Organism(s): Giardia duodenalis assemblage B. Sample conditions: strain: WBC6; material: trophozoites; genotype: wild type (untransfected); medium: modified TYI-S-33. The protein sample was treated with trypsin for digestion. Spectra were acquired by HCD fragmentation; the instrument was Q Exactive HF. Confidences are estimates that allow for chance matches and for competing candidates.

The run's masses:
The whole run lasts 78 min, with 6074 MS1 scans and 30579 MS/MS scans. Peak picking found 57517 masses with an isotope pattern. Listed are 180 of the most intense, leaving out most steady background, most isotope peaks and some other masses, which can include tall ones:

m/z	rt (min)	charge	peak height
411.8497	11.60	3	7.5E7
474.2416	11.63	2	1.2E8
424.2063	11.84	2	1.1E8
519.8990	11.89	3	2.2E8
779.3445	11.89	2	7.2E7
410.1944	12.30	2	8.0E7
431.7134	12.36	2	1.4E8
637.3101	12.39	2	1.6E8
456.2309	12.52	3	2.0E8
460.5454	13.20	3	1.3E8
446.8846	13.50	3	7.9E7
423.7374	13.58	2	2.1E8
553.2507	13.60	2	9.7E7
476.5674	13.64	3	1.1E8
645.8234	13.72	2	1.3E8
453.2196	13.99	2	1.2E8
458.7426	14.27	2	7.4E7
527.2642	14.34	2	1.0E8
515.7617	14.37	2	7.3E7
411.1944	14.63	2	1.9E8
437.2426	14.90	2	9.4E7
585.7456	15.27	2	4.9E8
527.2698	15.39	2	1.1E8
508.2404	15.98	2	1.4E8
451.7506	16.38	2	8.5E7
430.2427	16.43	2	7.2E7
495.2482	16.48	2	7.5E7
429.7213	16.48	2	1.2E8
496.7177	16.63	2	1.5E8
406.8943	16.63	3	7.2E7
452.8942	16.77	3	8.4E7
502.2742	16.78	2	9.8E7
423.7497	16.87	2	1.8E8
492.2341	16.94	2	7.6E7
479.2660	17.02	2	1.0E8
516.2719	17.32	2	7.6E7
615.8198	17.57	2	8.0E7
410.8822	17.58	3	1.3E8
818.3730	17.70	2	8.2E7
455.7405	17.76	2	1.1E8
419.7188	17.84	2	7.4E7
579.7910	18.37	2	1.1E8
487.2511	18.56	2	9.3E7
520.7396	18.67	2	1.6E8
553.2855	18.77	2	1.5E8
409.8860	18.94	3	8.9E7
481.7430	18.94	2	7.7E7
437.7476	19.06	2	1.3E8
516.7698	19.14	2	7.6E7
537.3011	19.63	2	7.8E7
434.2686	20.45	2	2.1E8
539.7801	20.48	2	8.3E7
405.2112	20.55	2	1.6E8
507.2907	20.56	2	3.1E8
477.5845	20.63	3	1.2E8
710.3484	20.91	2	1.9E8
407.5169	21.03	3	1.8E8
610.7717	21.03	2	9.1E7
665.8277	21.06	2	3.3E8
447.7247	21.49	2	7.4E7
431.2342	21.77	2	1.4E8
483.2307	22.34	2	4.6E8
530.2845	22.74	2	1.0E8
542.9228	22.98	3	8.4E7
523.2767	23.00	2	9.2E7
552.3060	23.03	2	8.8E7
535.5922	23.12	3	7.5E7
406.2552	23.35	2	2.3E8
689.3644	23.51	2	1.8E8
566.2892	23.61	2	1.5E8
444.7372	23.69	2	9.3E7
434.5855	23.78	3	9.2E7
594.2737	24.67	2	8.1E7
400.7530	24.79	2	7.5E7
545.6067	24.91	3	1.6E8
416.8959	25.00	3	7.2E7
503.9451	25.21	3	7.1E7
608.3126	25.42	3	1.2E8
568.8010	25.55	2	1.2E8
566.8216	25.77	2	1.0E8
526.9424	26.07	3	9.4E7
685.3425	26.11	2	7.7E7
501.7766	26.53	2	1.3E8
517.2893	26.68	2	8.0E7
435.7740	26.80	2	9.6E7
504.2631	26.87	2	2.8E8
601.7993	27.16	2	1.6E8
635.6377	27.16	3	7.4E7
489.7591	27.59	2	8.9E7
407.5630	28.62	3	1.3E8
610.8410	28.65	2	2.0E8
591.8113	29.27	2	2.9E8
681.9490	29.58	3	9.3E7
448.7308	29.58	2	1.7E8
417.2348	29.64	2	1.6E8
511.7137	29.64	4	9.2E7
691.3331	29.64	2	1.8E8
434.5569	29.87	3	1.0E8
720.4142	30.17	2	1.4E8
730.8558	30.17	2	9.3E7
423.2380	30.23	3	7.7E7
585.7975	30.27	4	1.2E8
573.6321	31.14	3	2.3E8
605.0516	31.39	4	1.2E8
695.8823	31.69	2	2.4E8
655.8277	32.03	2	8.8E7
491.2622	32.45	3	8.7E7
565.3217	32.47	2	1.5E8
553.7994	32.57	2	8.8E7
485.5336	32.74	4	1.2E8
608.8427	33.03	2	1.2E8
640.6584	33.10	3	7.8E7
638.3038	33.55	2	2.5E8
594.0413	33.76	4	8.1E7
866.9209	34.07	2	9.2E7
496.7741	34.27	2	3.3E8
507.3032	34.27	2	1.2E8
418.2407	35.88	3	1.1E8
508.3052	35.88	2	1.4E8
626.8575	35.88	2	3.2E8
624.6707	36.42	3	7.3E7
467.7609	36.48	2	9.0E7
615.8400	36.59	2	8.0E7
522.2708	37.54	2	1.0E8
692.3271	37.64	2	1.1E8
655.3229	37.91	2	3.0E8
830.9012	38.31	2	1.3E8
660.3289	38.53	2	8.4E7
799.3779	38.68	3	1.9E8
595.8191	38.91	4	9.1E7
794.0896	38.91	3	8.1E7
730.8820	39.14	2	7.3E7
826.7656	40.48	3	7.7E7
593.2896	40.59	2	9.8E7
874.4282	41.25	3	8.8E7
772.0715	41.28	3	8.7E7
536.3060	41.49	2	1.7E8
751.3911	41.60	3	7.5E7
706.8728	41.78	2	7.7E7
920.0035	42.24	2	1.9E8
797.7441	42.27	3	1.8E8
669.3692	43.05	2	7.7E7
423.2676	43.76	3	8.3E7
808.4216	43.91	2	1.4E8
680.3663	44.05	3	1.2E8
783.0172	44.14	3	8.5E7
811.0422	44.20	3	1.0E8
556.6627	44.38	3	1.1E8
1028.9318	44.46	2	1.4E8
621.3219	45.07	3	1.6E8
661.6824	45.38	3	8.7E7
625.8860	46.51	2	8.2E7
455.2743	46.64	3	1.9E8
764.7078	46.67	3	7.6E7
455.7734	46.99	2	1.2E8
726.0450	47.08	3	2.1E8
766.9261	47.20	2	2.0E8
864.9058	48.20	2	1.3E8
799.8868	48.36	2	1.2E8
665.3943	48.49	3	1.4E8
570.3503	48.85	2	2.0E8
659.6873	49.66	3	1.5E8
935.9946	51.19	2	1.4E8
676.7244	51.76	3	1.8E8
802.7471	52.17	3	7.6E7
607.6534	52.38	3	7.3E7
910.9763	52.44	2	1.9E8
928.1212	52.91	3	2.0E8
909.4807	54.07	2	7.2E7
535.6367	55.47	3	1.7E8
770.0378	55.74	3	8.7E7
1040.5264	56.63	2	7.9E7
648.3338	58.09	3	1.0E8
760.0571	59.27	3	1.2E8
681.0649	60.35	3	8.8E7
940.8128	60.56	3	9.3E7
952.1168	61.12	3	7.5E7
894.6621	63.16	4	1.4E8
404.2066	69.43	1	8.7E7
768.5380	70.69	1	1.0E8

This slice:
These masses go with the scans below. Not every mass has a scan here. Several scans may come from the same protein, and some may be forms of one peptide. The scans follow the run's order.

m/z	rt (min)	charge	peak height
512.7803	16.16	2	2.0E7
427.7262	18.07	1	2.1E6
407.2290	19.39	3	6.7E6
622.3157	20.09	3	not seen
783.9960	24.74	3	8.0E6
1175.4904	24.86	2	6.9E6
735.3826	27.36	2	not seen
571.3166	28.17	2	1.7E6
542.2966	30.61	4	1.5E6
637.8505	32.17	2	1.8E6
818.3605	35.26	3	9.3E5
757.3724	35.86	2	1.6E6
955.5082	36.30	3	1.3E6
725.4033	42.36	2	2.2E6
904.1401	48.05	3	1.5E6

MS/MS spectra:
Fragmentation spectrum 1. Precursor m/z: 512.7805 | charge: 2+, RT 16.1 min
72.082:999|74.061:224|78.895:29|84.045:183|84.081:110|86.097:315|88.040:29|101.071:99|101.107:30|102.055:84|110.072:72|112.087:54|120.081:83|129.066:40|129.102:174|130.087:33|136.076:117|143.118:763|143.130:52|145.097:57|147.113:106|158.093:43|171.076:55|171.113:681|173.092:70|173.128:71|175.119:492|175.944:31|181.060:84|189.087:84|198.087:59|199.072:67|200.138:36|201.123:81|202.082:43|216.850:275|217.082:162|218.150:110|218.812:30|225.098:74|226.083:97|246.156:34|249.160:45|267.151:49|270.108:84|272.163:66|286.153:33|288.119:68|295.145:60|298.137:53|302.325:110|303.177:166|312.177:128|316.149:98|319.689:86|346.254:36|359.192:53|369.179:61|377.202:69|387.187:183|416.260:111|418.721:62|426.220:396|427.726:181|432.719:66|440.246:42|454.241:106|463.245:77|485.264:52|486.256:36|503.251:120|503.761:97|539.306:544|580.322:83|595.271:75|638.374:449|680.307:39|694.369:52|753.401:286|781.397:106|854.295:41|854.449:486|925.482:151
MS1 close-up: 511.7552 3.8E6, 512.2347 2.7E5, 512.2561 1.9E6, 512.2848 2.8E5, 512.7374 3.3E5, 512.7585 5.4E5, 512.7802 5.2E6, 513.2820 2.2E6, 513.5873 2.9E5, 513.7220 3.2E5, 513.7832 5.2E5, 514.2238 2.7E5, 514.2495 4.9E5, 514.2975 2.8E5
Putative peptide: VATDVINHR - almost certain, 99%
Assignments: 72.082 imm. V; 143.118 a2; 171.113 b2; 539.306 y4; 175.119 y1; 854.449 y7; 638.374 y5; 426.220 y3; 86.097 imm. L/I; 753.401 y6; 74.061 imm. T; 387.187 b4; 427.726 y7++; 217.082 internal-TD; 925.482 y8; 312.177 y2; 454.241 y8-H2O++; 316.149 internal-TDV; 319.689 y5++; 270.108 internal-ATD-H2O; 189.087 internal-TD-CO; 463.245 y8++; 110.072 imm. H; 173.092 internal-AT; 377.202 y6++; 288.119 internal-ATD; 199.072 internal-TD-H2O; 272.163 b3; 418.721 y7-H2O++; 369.179 b4-H2O; 145.097 internal-AT-CO; 112.087 imm. R-NH3; 298.137 internal-TDV-H2O; 359.192 a4; 158.093 y1-NH3; 486.256 b5; 88.040 imm. D

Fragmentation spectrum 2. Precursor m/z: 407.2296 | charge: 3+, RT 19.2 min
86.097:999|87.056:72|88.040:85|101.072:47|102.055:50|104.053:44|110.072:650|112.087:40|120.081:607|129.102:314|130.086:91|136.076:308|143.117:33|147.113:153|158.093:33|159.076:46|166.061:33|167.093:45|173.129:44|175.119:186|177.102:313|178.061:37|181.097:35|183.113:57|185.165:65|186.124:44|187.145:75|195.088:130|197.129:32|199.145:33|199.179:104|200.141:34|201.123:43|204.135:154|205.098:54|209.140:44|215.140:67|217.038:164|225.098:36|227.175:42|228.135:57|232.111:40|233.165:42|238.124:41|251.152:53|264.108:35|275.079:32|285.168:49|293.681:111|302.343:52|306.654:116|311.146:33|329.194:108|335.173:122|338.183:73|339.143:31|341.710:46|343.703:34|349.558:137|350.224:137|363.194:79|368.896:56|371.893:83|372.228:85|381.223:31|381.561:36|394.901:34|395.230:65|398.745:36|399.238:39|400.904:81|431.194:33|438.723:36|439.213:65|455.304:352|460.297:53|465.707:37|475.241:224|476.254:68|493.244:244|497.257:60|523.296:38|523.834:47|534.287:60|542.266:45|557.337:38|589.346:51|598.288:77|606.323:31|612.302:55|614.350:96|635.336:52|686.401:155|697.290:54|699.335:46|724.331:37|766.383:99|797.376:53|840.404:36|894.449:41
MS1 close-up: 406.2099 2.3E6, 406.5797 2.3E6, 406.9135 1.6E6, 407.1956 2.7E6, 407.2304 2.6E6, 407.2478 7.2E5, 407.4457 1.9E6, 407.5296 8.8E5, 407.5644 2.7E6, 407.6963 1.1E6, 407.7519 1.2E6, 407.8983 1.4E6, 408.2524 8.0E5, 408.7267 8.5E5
Putative peptide: KKDELISAMGK - almost certain, 99%
Assignments: 86.097 imm. L/I; 129.102 b2++; 493.244 y5; 475.241 y5-H2O; 204.135 y2; 147.113 y1; 335.173 y3; 614.350 b5; 130.086 y1-NH3; 372.228 b3; 88.040 imm. D; 102.055 imm. E; 104.053 imm. M; 186.124 y2-H2O; 238.124 y5-H2O++; 606.323 y6

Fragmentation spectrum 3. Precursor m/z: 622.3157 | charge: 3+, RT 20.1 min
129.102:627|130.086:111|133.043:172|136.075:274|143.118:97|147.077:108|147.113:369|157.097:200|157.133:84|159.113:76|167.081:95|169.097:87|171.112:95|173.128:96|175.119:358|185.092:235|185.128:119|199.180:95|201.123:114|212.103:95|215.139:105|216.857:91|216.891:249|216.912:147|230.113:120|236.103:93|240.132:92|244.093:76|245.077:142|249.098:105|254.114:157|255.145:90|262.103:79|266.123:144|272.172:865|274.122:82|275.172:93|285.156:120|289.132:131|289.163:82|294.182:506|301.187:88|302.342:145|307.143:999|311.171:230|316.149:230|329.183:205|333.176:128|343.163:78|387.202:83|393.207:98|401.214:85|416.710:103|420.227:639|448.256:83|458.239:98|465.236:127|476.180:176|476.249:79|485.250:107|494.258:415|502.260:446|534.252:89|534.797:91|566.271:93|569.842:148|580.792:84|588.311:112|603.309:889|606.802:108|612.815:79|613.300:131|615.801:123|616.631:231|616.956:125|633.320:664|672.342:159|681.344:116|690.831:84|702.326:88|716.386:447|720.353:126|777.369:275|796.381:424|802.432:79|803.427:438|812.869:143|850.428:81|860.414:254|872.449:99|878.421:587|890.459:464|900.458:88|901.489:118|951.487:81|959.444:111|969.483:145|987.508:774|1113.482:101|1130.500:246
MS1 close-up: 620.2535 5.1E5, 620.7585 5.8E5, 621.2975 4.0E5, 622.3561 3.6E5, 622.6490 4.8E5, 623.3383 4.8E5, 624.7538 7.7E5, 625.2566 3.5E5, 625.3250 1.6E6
Putative peptide: KSSSSGVSGTPSSLTTEPR - almost certain, 99%
Assignments: 603.309 y5; 272.172 y2; 987.508 y9; 633.320 b7; 129.102 internal-GV-CO; 878.421 b10; 890.459 y8; 716.386 y6; 502.260 y4; 803.427 y7; 494.258 y9++; 175.119 y1; 777.369 b9; 860.414 b10-H2O; 185.092 internal-PS; 616.631 prec-NH3+++; 157.097 internal-GV; 720.353 b8; 230.113 b5-H2O++; 285.156 b3-H2O; 201.123 internal-SL; 485.250 y9-H2O++; 215.139 internal-LT; 872.449 y8-H2O; 393.207 y7-H2O++; 173.128 internal-SL-CO; 167.081 internal-PS-H2O; 275.172 a3; 566.271 b13-H2O++; 255.145 y2-NH3; 534.252 b6; 401.214 y3; 850.428 a10; 262.103 internal-SSS; 343.163 internal-SGTP; 244.093 internal-SSS-H2O

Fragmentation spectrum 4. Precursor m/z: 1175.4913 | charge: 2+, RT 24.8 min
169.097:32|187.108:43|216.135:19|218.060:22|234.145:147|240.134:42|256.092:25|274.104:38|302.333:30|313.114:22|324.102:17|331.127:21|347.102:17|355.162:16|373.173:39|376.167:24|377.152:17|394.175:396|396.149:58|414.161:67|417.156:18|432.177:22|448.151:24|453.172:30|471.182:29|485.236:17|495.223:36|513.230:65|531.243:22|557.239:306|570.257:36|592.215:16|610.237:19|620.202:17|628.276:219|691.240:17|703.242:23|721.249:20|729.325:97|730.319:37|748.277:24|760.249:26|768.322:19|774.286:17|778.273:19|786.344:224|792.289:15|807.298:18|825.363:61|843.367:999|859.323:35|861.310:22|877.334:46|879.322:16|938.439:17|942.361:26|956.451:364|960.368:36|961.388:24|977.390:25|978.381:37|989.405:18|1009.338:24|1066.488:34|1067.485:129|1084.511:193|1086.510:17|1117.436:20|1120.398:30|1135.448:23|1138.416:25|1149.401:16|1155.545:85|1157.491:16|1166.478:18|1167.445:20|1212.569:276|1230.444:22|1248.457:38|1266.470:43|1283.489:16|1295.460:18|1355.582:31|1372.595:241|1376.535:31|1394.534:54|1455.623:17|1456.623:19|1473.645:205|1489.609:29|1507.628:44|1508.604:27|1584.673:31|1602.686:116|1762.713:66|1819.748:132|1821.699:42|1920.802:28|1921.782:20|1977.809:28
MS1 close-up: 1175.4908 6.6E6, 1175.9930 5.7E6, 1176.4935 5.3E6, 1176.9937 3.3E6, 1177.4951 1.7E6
Putative peptide: VSADGTGC[Carbamidomethyl]ETC[Carbamidomethyl]GAQIGGTAYC[Carbamidomethyl]SK - almost certain, 99%
Assignments: 843.367 y8; 394.175 y3; 956.451 y9; 557.239 y4; 1212.569 y12; 1372.595 y13; 786.344 y7; 628.276 y5; 1473.645 y14; 1084.511 y10; 234.145 y2; 1819.748 y17; 1067.485 y10-NH3; 1602.686 y15; 729.325 y6; 1155.545 y11; 1762.713 y16; 513.230 b6-H2O; 825.363 y8-H2O; 1394.534 b14; 877.334 b9; 1507.628 b15; 1266.470 b13; 187.108 b2; 240.134 b3-H2O; 373.173 b4; 1248.457 b13-H2O; 274.104 internal-SAD; 978.381 b10; 960.368 b10-H2O; 570.257 b7-H2O; 859.323 b9-H2O; 1066.488 y10-H2O; 169.097 b2-H2O; 1376.535 b14-H2O; 1584.673 y15-H2O; 1355.582 y13-NH3; 1120.398 b11-H2O; 1489.609 b15-H2O; 1977.809 y19; 1920.802 y18; 1138.416 b11; 256.092 internal-SAD-H2O; 376.167 y3-H2O; 448.151 internal-TGC[Carbamidomethyl]E; 218.060 internal-GC[Carbamidomethyl]; 531.243 b6; 331.127 internal-SADG; 1117.436 y22-NH3++; 216.135 y2-H2O; 1456.623 y14-NH3; 417.156 internal-C[Carbamidomethyl]GAQ; 1166.478 prec-H2O++; 989.405 y19++; 1455.623 y14-H2O; 938.439 y9-H2O; 324.102 internal-YC[Carbamidomethyl]; 347.102 internal-GC[Carbamidomethyl]E; 377.152 y3-NH3; 355.162 b4-H2O

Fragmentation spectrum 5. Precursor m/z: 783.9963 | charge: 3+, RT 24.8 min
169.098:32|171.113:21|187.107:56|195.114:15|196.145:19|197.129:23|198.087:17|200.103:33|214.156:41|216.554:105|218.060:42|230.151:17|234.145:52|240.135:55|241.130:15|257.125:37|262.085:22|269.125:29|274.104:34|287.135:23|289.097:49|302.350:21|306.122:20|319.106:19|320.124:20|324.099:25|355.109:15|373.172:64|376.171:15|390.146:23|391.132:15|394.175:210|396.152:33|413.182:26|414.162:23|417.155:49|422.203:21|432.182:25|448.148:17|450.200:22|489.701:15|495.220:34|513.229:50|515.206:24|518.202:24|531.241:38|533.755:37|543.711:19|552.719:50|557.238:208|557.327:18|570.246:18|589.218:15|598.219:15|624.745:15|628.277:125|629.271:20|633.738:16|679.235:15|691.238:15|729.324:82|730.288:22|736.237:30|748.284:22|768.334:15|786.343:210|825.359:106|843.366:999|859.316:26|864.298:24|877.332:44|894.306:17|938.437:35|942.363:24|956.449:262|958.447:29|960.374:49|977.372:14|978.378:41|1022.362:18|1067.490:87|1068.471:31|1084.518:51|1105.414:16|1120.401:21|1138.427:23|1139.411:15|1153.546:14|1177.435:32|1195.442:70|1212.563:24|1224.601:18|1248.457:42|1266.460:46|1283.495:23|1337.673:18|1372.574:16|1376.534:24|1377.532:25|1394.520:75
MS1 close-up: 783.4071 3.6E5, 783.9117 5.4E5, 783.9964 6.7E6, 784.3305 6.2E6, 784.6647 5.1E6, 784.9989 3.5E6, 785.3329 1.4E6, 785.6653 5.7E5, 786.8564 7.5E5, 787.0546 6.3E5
The same neutral mass as scan 4, at another charge and at about the same time. Recurring here: scan 4's y5, y6, y7, y8, y9, y10, y12 and y13.
Putative peptide: VSADGTGC[Carbamidomethyl]ETC[Carbamidomethyl]GAQIGGTAYC[Carbamidomethyl]SK - almost certain, 99%
Assignments: 843.366 y8; 956.449 y9; 394.175 y3; 786.343 y7; 557.238 y4; 628.277 y5; 825.359 y8-H2O; 1067.490 y10-NH3; 729.324 y6; 1394.520 b14; 1195.442 b12; 373.172 b4; 187.107 b2; 240.135 b3-H2O; 234.145 y2; 1084.518 y10; 513.229 b6-H2O; 289.097 internal-C[Carbamidomethyl]GA; 960.374 b10-H2O; 417.155 internal-C[Carbamidomethyl]GAQ; 1266.460 b13; 877.332 b9; 1248.457 b13-H2O; 218.060 internal-GC[Carbamidomethyl]; 978.378 b10; 531.241 b6; 533.755 y10-H2O++; 257.125 internal-GAQ; 938.437 y9-H2O; 274.104 internal-SAD; 200.103 internal-AQ; 1177.435 b12-H2O; 169.098 b2-H2O; 413.182 y8-H2O++; 859.316 b9-H2O; 1377.532 b14-H2O isotope; 324.099 internal-YC[Carbamidomethyl]; 1212.563 y12; 1376.534 b14-H2O; 390.146 internal-TC[Carbamidomethyl]GA; 1138.427 b11; 287.135 internal-GGTA; 730.288 b8-H2O; 262.085 internal-TC[Carbamidomethyl]; 748.284 b8; 171.113 internal-IG; 1120.401 b11-H2O; 306.122 y5-NH3++; 319.106 internal-TGC[Carbamidomethyl]; 570.246 b7-H2O; 448.148 internal-TGC[Carbamidomethyl]E; 230.151 a3; 1372.574 y13; 768.334 y7-H2O; 376.171 y3-H2O

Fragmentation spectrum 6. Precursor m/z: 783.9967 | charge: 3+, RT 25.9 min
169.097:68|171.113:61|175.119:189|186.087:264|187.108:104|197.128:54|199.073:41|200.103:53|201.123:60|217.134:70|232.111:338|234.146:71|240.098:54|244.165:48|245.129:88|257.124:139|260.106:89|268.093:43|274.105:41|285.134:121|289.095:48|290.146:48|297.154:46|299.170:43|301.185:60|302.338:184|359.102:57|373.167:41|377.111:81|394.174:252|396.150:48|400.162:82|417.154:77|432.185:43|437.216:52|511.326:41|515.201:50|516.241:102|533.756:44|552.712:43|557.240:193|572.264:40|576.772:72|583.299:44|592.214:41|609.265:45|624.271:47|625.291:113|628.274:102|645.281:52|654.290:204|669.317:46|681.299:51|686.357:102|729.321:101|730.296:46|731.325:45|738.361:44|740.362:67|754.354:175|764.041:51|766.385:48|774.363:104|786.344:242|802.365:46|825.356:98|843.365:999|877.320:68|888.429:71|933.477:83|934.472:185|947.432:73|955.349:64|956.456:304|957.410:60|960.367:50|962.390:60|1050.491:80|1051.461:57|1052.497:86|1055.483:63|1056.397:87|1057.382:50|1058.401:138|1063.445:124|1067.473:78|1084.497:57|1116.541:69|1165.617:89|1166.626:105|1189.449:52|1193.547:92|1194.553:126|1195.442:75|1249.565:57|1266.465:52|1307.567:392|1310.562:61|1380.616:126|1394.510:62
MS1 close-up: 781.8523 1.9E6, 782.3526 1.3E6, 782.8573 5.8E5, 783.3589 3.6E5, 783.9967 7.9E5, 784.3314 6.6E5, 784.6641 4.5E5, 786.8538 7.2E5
The same neutral mass as scan 4, in a different charge state. Recurring here: that scan's y3, y4, y5, y6, y7, y8, y9 and y10.
Putative peptide: VSADGTGC[Carbamidomethyl]ETC[Carbamidomethyl]GAQIGGTAYC[Carbamidomethyl]SK - almost certain, 99%
Assignments: 843.365 y8; 956.456 y9; 394.174 y3; 786.344 y7; 557.240 y4; 257.124 internal-GAQ; 1194.553 y12-H2O; 187.108 b2; 628.274 y5; 729.321 y6; 825.356 y8-H2O; 1067.473 y10-NH3; 417.154 internal-C[Carbamidomethyl]GAQ; 1195.442 b12; 234.146 y2; 169.097 b2-H2O; 877.320 b9; 1394.510 b14; 1084.497 y10; 1266.465 b13; 960.367 b10-H2O; 289.095 internal-C[Carbamidomethyl]GA; 730.296 b8-H2O; 533.756 y10-H2O++; 299.170 internal-QIG; 274.105 internal-SAD; 373.167 b4
Likely also present: C[Carbamidomethyl]VPFTC[Carbamidomethyl]ASQPEDR, 2+, precursor 783.84. Ions: 175.119 y1; 260.106 b2; 290.146 y2; 516.241 y4; 731.325 y6; 802.365 y7; 1063.445 y9; 1307.567 y11

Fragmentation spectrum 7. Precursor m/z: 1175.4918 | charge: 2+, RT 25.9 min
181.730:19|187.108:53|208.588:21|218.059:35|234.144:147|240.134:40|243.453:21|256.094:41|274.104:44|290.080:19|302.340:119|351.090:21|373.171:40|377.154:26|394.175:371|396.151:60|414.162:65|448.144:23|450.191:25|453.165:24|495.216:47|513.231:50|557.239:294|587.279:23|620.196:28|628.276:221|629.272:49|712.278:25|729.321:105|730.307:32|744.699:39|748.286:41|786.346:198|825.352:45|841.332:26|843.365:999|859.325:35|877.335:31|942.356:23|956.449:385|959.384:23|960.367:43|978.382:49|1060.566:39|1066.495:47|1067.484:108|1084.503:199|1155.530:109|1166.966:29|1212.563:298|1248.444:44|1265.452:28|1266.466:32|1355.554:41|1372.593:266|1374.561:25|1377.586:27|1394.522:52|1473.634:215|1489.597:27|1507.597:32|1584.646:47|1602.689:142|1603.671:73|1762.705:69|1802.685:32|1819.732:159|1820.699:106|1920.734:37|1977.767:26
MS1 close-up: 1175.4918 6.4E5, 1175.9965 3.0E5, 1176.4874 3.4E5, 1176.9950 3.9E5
Same neutral mass as scan 6, in a different charge state and at about the same time. The peaks in common include that scan's y3, y4, y5, y6, y7, y8, y9 and y10.
Putative peptide: VSADGTGC[Carbamidomethyl]ETC[Carbamidomethyl]GAQIGGTAYC[Carbamidomethyl]SK - almost certain, 99%
Assignments: 843.365 y8; 956.449 y9; 394.175 y3; 1212.563 y12; 557.239 y4; 1372.593 y13; 628.276 y5; 1473.634 y14; 1084.503 y10; 786.346 y7; 1819.732 y17; 234.144 y2; 1602.689 y15; 1155.530 y11; 1067.484 y10-NH3; 729.321 y6; 1762.705 y16; 187.108 b2; 1394.522 b14; 513.231 b6-H2O; 978.382 b10; 1066.495 y10-H2O; 825.352 y8-H2O; 274.104 internal-SAD; 1248.444 b13-H2O; 960.367 b10-H2O; 748.286 b8; 1355.554 y13-NH3; 256.094 internal-SAD-H2O; 373.171 b4; 240.134 b3-H2O; 859.325 b9-H2O; 218.059 internal-GC[Carbamidomethyl]; 1266.466 b13; 1507.597 b15; 1802.685 y17-NH3; 877.335 b9; 1166.966 prec-NH3++; 1489.597 b15-H2O; 377.154 y3-NH3; 290.080 internal-C[Carbamidomethyl]E

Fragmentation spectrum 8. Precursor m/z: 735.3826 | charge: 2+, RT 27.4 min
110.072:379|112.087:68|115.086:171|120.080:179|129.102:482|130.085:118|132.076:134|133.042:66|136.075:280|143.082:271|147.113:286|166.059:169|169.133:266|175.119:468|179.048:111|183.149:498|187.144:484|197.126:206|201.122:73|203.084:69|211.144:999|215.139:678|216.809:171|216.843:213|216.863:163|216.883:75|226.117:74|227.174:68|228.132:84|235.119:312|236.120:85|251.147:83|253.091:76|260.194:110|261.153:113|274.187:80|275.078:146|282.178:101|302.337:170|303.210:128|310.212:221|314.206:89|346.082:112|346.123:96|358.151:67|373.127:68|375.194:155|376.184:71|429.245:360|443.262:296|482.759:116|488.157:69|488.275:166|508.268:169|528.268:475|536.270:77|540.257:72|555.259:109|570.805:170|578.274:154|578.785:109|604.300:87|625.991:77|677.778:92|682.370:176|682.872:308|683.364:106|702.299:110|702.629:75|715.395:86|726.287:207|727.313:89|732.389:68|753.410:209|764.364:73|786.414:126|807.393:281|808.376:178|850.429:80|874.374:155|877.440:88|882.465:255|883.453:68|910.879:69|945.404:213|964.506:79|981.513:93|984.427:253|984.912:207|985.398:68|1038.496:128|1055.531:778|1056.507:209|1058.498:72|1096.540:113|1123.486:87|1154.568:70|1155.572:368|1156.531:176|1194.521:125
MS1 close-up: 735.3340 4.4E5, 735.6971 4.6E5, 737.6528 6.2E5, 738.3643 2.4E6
Putative peptide: unknown

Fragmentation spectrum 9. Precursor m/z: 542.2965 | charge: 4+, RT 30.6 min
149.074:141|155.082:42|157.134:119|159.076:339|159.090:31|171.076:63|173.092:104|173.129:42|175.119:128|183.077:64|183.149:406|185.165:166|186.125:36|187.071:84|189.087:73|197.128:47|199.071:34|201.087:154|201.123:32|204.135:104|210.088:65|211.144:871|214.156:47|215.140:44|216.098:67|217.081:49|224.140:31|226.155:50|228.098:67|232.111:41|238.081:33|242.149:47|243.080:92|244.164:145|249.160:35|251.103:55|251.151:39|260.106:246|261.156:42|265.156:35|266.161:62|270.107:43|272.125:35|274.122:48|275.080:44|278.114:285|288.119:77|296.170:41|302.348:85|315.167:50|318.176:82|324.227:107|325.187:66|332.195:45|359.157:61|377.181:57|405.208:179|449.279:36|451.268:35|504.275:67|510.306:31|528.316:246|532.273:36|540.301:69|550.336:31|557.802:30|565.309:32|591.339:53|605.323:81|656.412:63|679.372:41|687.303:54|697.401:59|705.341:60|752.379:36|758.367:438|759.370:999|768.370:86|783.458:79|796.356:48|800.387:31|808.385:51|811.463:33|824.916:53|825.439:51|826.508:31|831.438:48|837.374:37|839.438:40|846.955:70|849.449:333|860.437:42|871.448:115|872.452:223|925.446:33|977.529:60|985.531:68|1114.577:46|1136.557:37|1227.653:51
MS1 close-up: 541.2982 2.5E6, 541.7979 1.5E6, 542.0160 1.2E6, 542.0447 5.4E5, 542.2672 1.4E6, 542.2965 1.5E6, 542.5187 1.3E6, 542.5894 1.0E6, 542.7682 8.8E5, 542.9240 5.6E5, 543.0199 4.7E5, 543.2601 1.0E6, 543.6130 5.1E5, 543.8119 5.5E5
Putative peptide: MQLVSQLHSQDAGLKPVQGK with an M+2 precursor - highly likely, 90%
Assignments: 260.106 b2; 528.316 y5; 204.135 y2; 243.080 b2-NH3; 605.323 y12-H2O++; 846.955 y16++; 656.412 y6; 1227.653 y12; 315.167 y3-NH3; 332.195 y3; 232.111 a2; 186.125 y2-H2O; 449.279 y9++; 826.508 y8

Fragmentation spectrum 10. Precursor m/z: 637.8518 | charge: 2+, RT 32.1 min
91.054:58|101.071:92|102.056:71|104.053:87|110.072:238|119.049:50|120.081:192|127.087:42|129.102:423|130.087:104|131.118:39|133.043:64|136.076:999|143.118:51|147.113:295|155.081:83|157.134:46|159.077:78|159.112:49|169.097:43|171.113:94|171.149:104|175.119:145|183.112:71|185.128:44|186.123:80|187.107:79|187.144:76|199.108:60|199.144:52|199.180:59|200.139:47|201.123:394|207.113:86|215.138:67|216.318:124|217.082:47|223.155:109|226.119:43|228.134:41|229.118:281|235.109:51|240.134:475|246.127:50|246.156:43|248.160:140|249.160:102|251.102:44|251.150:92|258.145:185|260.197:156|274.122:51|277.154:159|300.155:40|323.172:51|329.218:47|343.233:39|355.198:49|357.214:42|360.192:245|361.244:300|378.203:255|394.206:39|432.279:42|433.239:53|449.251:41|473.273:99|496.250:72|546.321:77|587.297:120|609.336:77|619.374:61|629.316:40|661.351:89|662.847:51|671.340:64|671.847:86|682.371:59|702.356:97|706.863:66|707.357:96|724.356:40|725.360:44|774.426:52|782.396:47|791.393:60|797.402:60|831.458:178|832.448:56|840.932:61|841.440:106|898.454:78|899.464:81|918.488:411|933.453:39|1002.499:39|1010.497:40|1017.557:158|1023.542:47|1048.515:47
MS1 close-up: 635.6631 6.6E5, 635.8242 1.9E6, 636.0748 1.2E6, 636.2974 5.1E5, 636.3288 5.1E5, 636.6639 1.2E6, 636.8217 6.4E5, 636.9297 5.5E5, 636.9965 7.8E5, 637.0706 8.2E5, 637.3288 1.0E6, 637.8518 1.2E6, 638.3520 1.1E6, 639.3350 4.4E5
Putative peptide: ASVVSGIDLNATK - almost certain, 99%
Assignments: 240.134 b3-H2O; 129.102 y1-H2O; 918.488 y9; 147.113 y1; 258.145 b3; 831.458 y8; 1017.557 y10; 248.160 y2; 130.087 y1-NH3; 661.351 y6; 159.077 b2; 546.321 y5; 433.239 y4; 329.218 a4; 357.214 b4

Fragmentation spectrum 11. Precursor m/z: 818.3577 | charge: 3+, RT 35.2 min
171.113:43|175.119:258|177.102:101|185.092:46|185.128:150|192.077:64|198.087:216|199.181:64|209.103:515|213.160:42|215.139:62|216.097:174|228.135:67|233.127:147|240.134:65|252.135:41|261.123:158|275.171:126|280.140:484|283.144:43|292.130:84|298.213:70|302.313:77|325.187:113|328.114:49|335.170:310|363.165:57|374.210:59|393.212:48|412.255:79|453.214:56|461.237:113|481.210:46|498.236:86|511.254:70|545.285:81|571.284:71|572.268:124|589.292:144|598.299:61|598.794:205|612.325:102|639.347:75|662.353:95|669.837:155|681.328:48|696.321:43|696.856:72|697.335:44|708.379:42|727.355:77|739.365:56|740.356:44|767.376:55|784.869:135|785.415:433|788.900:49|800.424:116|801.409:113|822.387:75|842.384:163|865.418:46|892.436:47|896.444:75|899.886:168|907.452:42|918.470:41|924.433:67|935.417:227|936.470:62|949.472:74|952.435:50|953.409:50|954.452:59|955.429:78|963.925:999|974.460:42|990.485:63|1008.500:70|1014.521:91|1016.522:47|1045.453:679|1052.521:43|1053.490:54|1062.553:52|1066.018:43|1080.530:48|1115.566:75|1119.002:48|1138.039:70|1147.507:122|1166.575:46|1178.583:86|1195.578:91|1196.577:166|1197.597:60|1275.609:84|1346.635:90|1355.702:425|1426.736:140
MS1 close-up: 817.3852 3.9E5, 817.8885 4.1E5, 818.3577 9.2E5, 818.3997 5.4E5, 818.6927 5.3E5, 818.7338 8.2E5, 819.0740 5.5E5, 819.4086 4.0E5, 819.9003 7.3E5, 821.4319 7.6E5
Putative peptide: ASGFYGADDDDDRLSSVSQSGFR with an M+1 precursor - almost certain, 99%
Assignments: 963.925 y18++; 1045.453 y19++; 335.170 a4; 175.119 y1; 935.417 y17++; 198.087 b3-H2O; 216.097 b3; 899.886 y16++; 842.384 y15++; 669.837 y12++; 784.869 y14++; 1147.507 y21++; 612.325 y11++; 292.130 internal-SGF; 955.429 y18-NH3++; 727.355 y13++; 936.470 y9-H2O; 954.452 y9; 363.165 b4; 681.328 y6; 1119.002 y20++

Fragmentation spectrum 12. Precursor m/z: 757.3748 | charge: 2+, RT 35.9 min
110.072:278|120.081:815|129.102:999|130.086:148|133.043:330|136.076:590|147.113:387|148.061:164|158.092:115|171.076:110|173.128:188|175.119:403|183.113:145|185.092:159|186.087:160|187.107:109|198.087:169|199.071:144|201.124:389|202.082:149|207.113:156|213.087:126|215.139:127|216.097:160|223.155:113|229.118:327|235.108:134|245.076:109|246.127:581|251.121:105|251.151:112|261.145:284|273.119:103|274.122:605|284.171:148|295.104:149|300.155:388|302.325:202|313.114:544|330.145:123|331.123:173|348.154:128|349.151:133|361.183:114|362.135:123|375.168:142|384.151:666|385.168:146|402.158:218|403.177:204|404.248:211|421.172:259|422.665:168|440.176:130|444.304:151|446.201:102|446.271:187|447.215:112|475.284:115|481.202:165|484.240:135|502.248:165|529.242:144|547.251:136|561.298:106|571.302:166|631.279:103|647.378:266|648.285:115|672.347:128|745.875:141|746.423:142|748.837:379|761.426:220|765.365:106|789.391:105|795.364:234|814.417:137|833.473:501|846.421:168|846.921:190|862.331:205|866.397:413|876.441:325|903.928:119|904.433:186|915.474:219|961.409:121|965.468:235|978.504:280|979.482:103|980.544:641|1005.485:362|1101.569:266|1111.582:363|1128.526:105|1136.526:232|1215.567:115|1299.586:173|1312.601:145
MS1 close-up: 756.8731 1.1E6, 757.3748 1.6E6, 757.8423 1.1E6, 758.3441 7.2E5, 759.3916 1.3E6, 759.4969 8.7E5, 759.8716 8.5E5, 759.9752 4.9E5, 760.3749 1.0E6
Putative peptide: ESNAMFSVTAASAVK with an M+1 precursor - almost certain, 98%
Assignments: 129.102 y1-H2O; 120.081 imm. F; 384.151 b4-H2O; 980.544 y10; 313.114 b3-H2O; 833.473 y9; 147.113 y1; 1111.582 y11; 647.378 y7; 402.158 b4; 404.248 y4; 331.123 b3; 130.086 y1-NH3; 199.071 b2-H2O; 475.284 y5; 273.119 internal-SNA

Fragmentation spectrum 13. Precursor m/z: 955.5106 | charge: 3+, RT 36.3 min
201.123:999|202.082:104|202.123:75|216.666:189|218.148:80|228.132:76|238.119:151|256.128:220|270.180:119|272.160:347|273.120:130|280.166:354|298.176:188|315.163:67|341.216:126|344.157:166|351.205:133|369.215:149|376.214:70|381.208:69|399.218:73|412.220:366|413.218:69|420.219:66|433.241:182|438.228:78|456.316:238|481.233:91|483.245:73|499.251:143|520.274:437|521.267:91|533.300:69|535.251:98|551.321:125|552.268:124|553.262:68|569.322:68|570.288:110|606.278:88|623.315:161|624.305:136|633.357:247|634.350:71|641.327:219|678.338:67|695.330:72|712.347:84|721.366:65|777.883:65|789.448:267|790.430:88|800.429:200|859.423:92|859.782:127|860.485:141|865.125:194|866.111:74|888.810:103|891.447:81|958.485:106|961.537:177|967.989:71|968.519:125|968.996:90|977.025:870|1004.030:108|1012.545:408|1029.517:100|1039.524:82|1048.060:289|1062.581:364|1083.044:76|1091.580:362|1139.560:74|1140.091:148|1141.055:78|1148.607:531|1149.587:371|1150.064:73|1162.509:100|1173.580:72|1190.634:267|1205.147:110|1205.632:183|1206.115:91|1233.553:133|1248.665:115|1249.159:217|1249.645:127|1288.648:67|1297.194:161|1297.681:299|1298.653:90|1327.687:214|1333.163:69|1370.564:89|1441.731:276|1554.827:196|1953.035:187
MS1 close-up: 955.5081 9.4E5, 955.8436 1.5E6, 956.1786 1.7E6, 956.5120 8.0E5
Putative peptide: TVAPSINSAAPTTVINHQTTAGVISGGTAK - almost certain, 99%
Assignments: 201.123 b2; 977.025 y20++; 1148.607 y24++; 520.274 y6; 1012.545 y21++; 412.220 internal-PSIN; 1062.581 y12; 1091.580 y23++; 280.166 internal-PSI-H2O; 272.160 b3; 1048.060 y22++; 1441.731 y15; 789.448 y9; 1190.634 y13; 633.357 y7; 256.128 internal-APS; 1249.159 y26++ isotope; 1327.687 y14; 1554.827 y16; 865.125 y27+++; 298.176 internal-PSI; 1953.035 y20; 433.241 y5; 961.537 y11; 344.157 internal-NSAA; 1297.194 y27++; 238.119 internal-APS-H2O; 369.215 b4; 1140.091 y24-NH3++; 499.251 internal-PSINS; 860.485 y10; 351.205 b4-H2O; 273.120 internal-NSA; 551.321 b6-H2O; 968.519 y20-NH3++; 270.180 internal-GVI; 1248.665 y26++; 570.288 internal-PSINSA; 1205.147 y25++; 1004.030 y21-NH3++; 202.082 internal-NS; 888.810 y28+++; 1029.517 b21-H2O++; 218.148 y2; 438.228 b5-H2O; 1083.044 y23-NH3++; 376.214 y4; 569.322 b6; 1288.648 y27-NH3++; 721.366 y15++

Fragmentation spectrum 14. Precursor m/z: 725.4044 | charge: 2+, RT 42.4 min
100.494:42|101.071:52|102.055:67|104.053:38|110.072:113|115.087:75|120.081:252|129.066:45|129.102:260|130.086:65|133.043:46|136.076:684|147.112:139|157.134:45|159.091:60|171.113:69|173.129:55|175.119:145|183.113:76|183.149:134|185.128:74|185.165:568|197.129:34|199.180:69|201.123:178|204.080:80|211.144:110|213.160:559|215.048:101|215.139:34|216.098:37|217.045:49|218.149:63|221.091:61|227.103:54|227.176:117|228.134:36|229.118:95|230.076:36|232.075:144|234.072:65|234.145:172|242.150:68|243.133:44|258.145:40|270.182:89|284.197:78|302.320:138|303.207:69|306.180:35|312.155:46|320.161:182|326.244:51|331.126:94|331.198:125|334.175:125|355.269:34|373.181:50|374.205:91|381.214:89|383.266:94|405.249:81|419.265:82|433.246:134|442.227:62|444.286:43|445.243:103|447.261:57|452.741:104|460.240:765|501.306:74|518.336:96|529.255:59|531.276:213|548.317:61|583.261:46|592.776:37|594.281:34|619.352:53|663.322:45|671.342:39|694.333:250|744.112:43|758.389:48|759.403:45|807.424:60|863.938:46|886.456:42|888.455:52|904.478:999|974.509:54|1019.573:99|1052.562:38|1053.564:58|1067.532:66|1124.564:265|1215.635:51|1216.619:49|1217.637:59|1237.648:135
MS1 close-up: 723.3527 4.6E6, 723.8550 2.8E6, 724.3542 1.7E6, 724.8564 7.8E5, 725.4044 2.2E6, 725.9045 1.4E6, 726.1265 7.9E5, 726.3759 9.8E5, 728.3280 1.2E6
Putative peptide: VLLGYPIYAPESK - almost certain, 99%
Assignments: 904.478 y8; 460.240 y4; 136.076 imm. Y; 185.165 a2; 213.160 b2; 1124.564 y10; 129.102 y1-H2O; 694.333 y6; 531.276 y5; 234.145 y2; 147.112 y1; 1237.648 y11; 183.149 internal-PI-CO; 334.175 internal-LGY; 227.176 internal-LL; 211.144 internal-PI; 452.741 y8++; 445.243 internal-PIYA; 383.266 b4; 374.205 internal-YPI; 284.197 internal-LLG; 171.113 internal-LG; 199.180 internal-LL-CO; 102.055 imm. E; 1067.532 y9; 130.086 y1-NH3; 442.227 y4-H2O; 221.091 internal-GY; 807.424 y7; 447.261 internal-LLGY; 227.103 internal-PE; 326.244 b3; 886.456 y8-H2O; 671.342 internal-PIYAPE; 355.269 a4

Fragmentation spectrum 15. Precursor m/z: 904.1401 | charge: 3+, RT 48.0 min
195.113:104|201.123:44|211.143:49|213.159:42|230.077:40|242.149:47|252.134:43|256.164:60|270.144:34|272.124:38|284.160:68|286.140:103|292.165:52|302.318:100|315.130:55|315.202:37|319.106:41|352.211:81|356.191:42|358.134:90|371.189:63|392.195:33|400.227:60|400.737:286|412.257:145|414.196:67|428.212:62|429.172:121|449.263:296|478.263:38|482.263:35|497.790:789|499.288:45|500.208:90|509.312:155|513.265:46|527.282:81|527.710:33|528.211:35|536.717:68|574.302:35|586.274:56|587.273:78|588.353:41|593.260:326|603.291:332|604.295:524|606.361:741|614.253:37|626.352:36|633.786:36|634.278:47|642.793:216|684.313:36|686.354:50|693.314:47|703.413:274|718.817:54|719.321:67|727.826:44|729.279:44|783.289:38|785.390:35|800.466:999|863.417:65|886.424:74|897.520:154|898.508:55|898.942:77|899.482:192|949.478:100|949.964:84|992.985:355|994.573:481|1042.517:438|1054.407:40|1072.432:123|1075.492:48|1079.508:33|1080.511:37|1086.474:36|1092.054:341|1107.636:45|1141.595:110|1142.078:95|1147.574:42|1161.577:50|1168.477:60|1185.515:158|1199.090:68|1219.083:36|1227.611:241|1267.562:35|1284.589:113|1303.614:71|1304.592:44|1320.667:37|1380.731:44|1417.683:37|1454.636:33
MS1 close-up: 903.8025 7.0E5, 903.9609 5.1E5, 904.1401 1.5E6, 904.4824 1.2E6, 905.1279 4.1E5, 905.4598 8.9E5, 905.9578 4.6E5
Putative peptide: AAIGDVVVSTAAIQHDFDGRPWVER with an M+1 precursor - highly likely, 90%
Assignments: 1042.517 y18++; 992.985 y17++; 1092.054 y19++; 1227.611 y22++; 899.482 y7; 1141.595 y20++; 949.478 y16++; 527.282 b6; 898.942 y15++; 1199.090 y21++; 863.417 y14++; 428.212 b5; 256.164 b3; 1161.577 y9; 686.354 y5; 499.288 a6; 626.352 b7; 1219.083 y22-NH3++

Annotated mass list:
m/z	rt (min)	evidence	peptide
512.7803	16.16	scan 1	VATDVINHR
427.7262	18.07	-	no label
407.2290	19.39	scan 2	KKDELISAMGK
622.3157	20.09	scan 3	KSSSSGVSGTPSSLTTEPR
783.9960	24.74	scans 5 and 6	VSADGTGC[Carbamidomethyl]ETC[Carbamidomethyl]GAQIGGTAYC[Carbamidomethyl]SK
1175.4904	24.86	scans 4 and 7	VSADGTGC[Carbamidomethyl]ETC[Carbamidomethyl]GAQIGGTAYC[Carbamidomethyl]SK
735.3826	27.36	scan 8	no label
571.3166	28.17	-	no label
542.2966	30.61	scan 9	MQLVSQLHSQDAGLKPVQGK with an M+2 precursor
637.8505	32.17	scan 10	ASVVSGIDLNATK
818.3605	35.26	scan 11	ASGFYGADDDDDRLSSVSQSGFR with an M+1 precursor
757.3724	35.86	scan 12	ESNAMFSVTAASAVK with an M+1 precursor
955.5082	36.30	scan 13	TVAPSINSAAPTTVINHQTTAGVISGGTAK
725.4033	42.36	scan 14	VLLGYPIYAPESK
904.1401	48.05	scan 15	AAIGDVVVSTAAIQHDFDGRPWVER with an M+1 precursor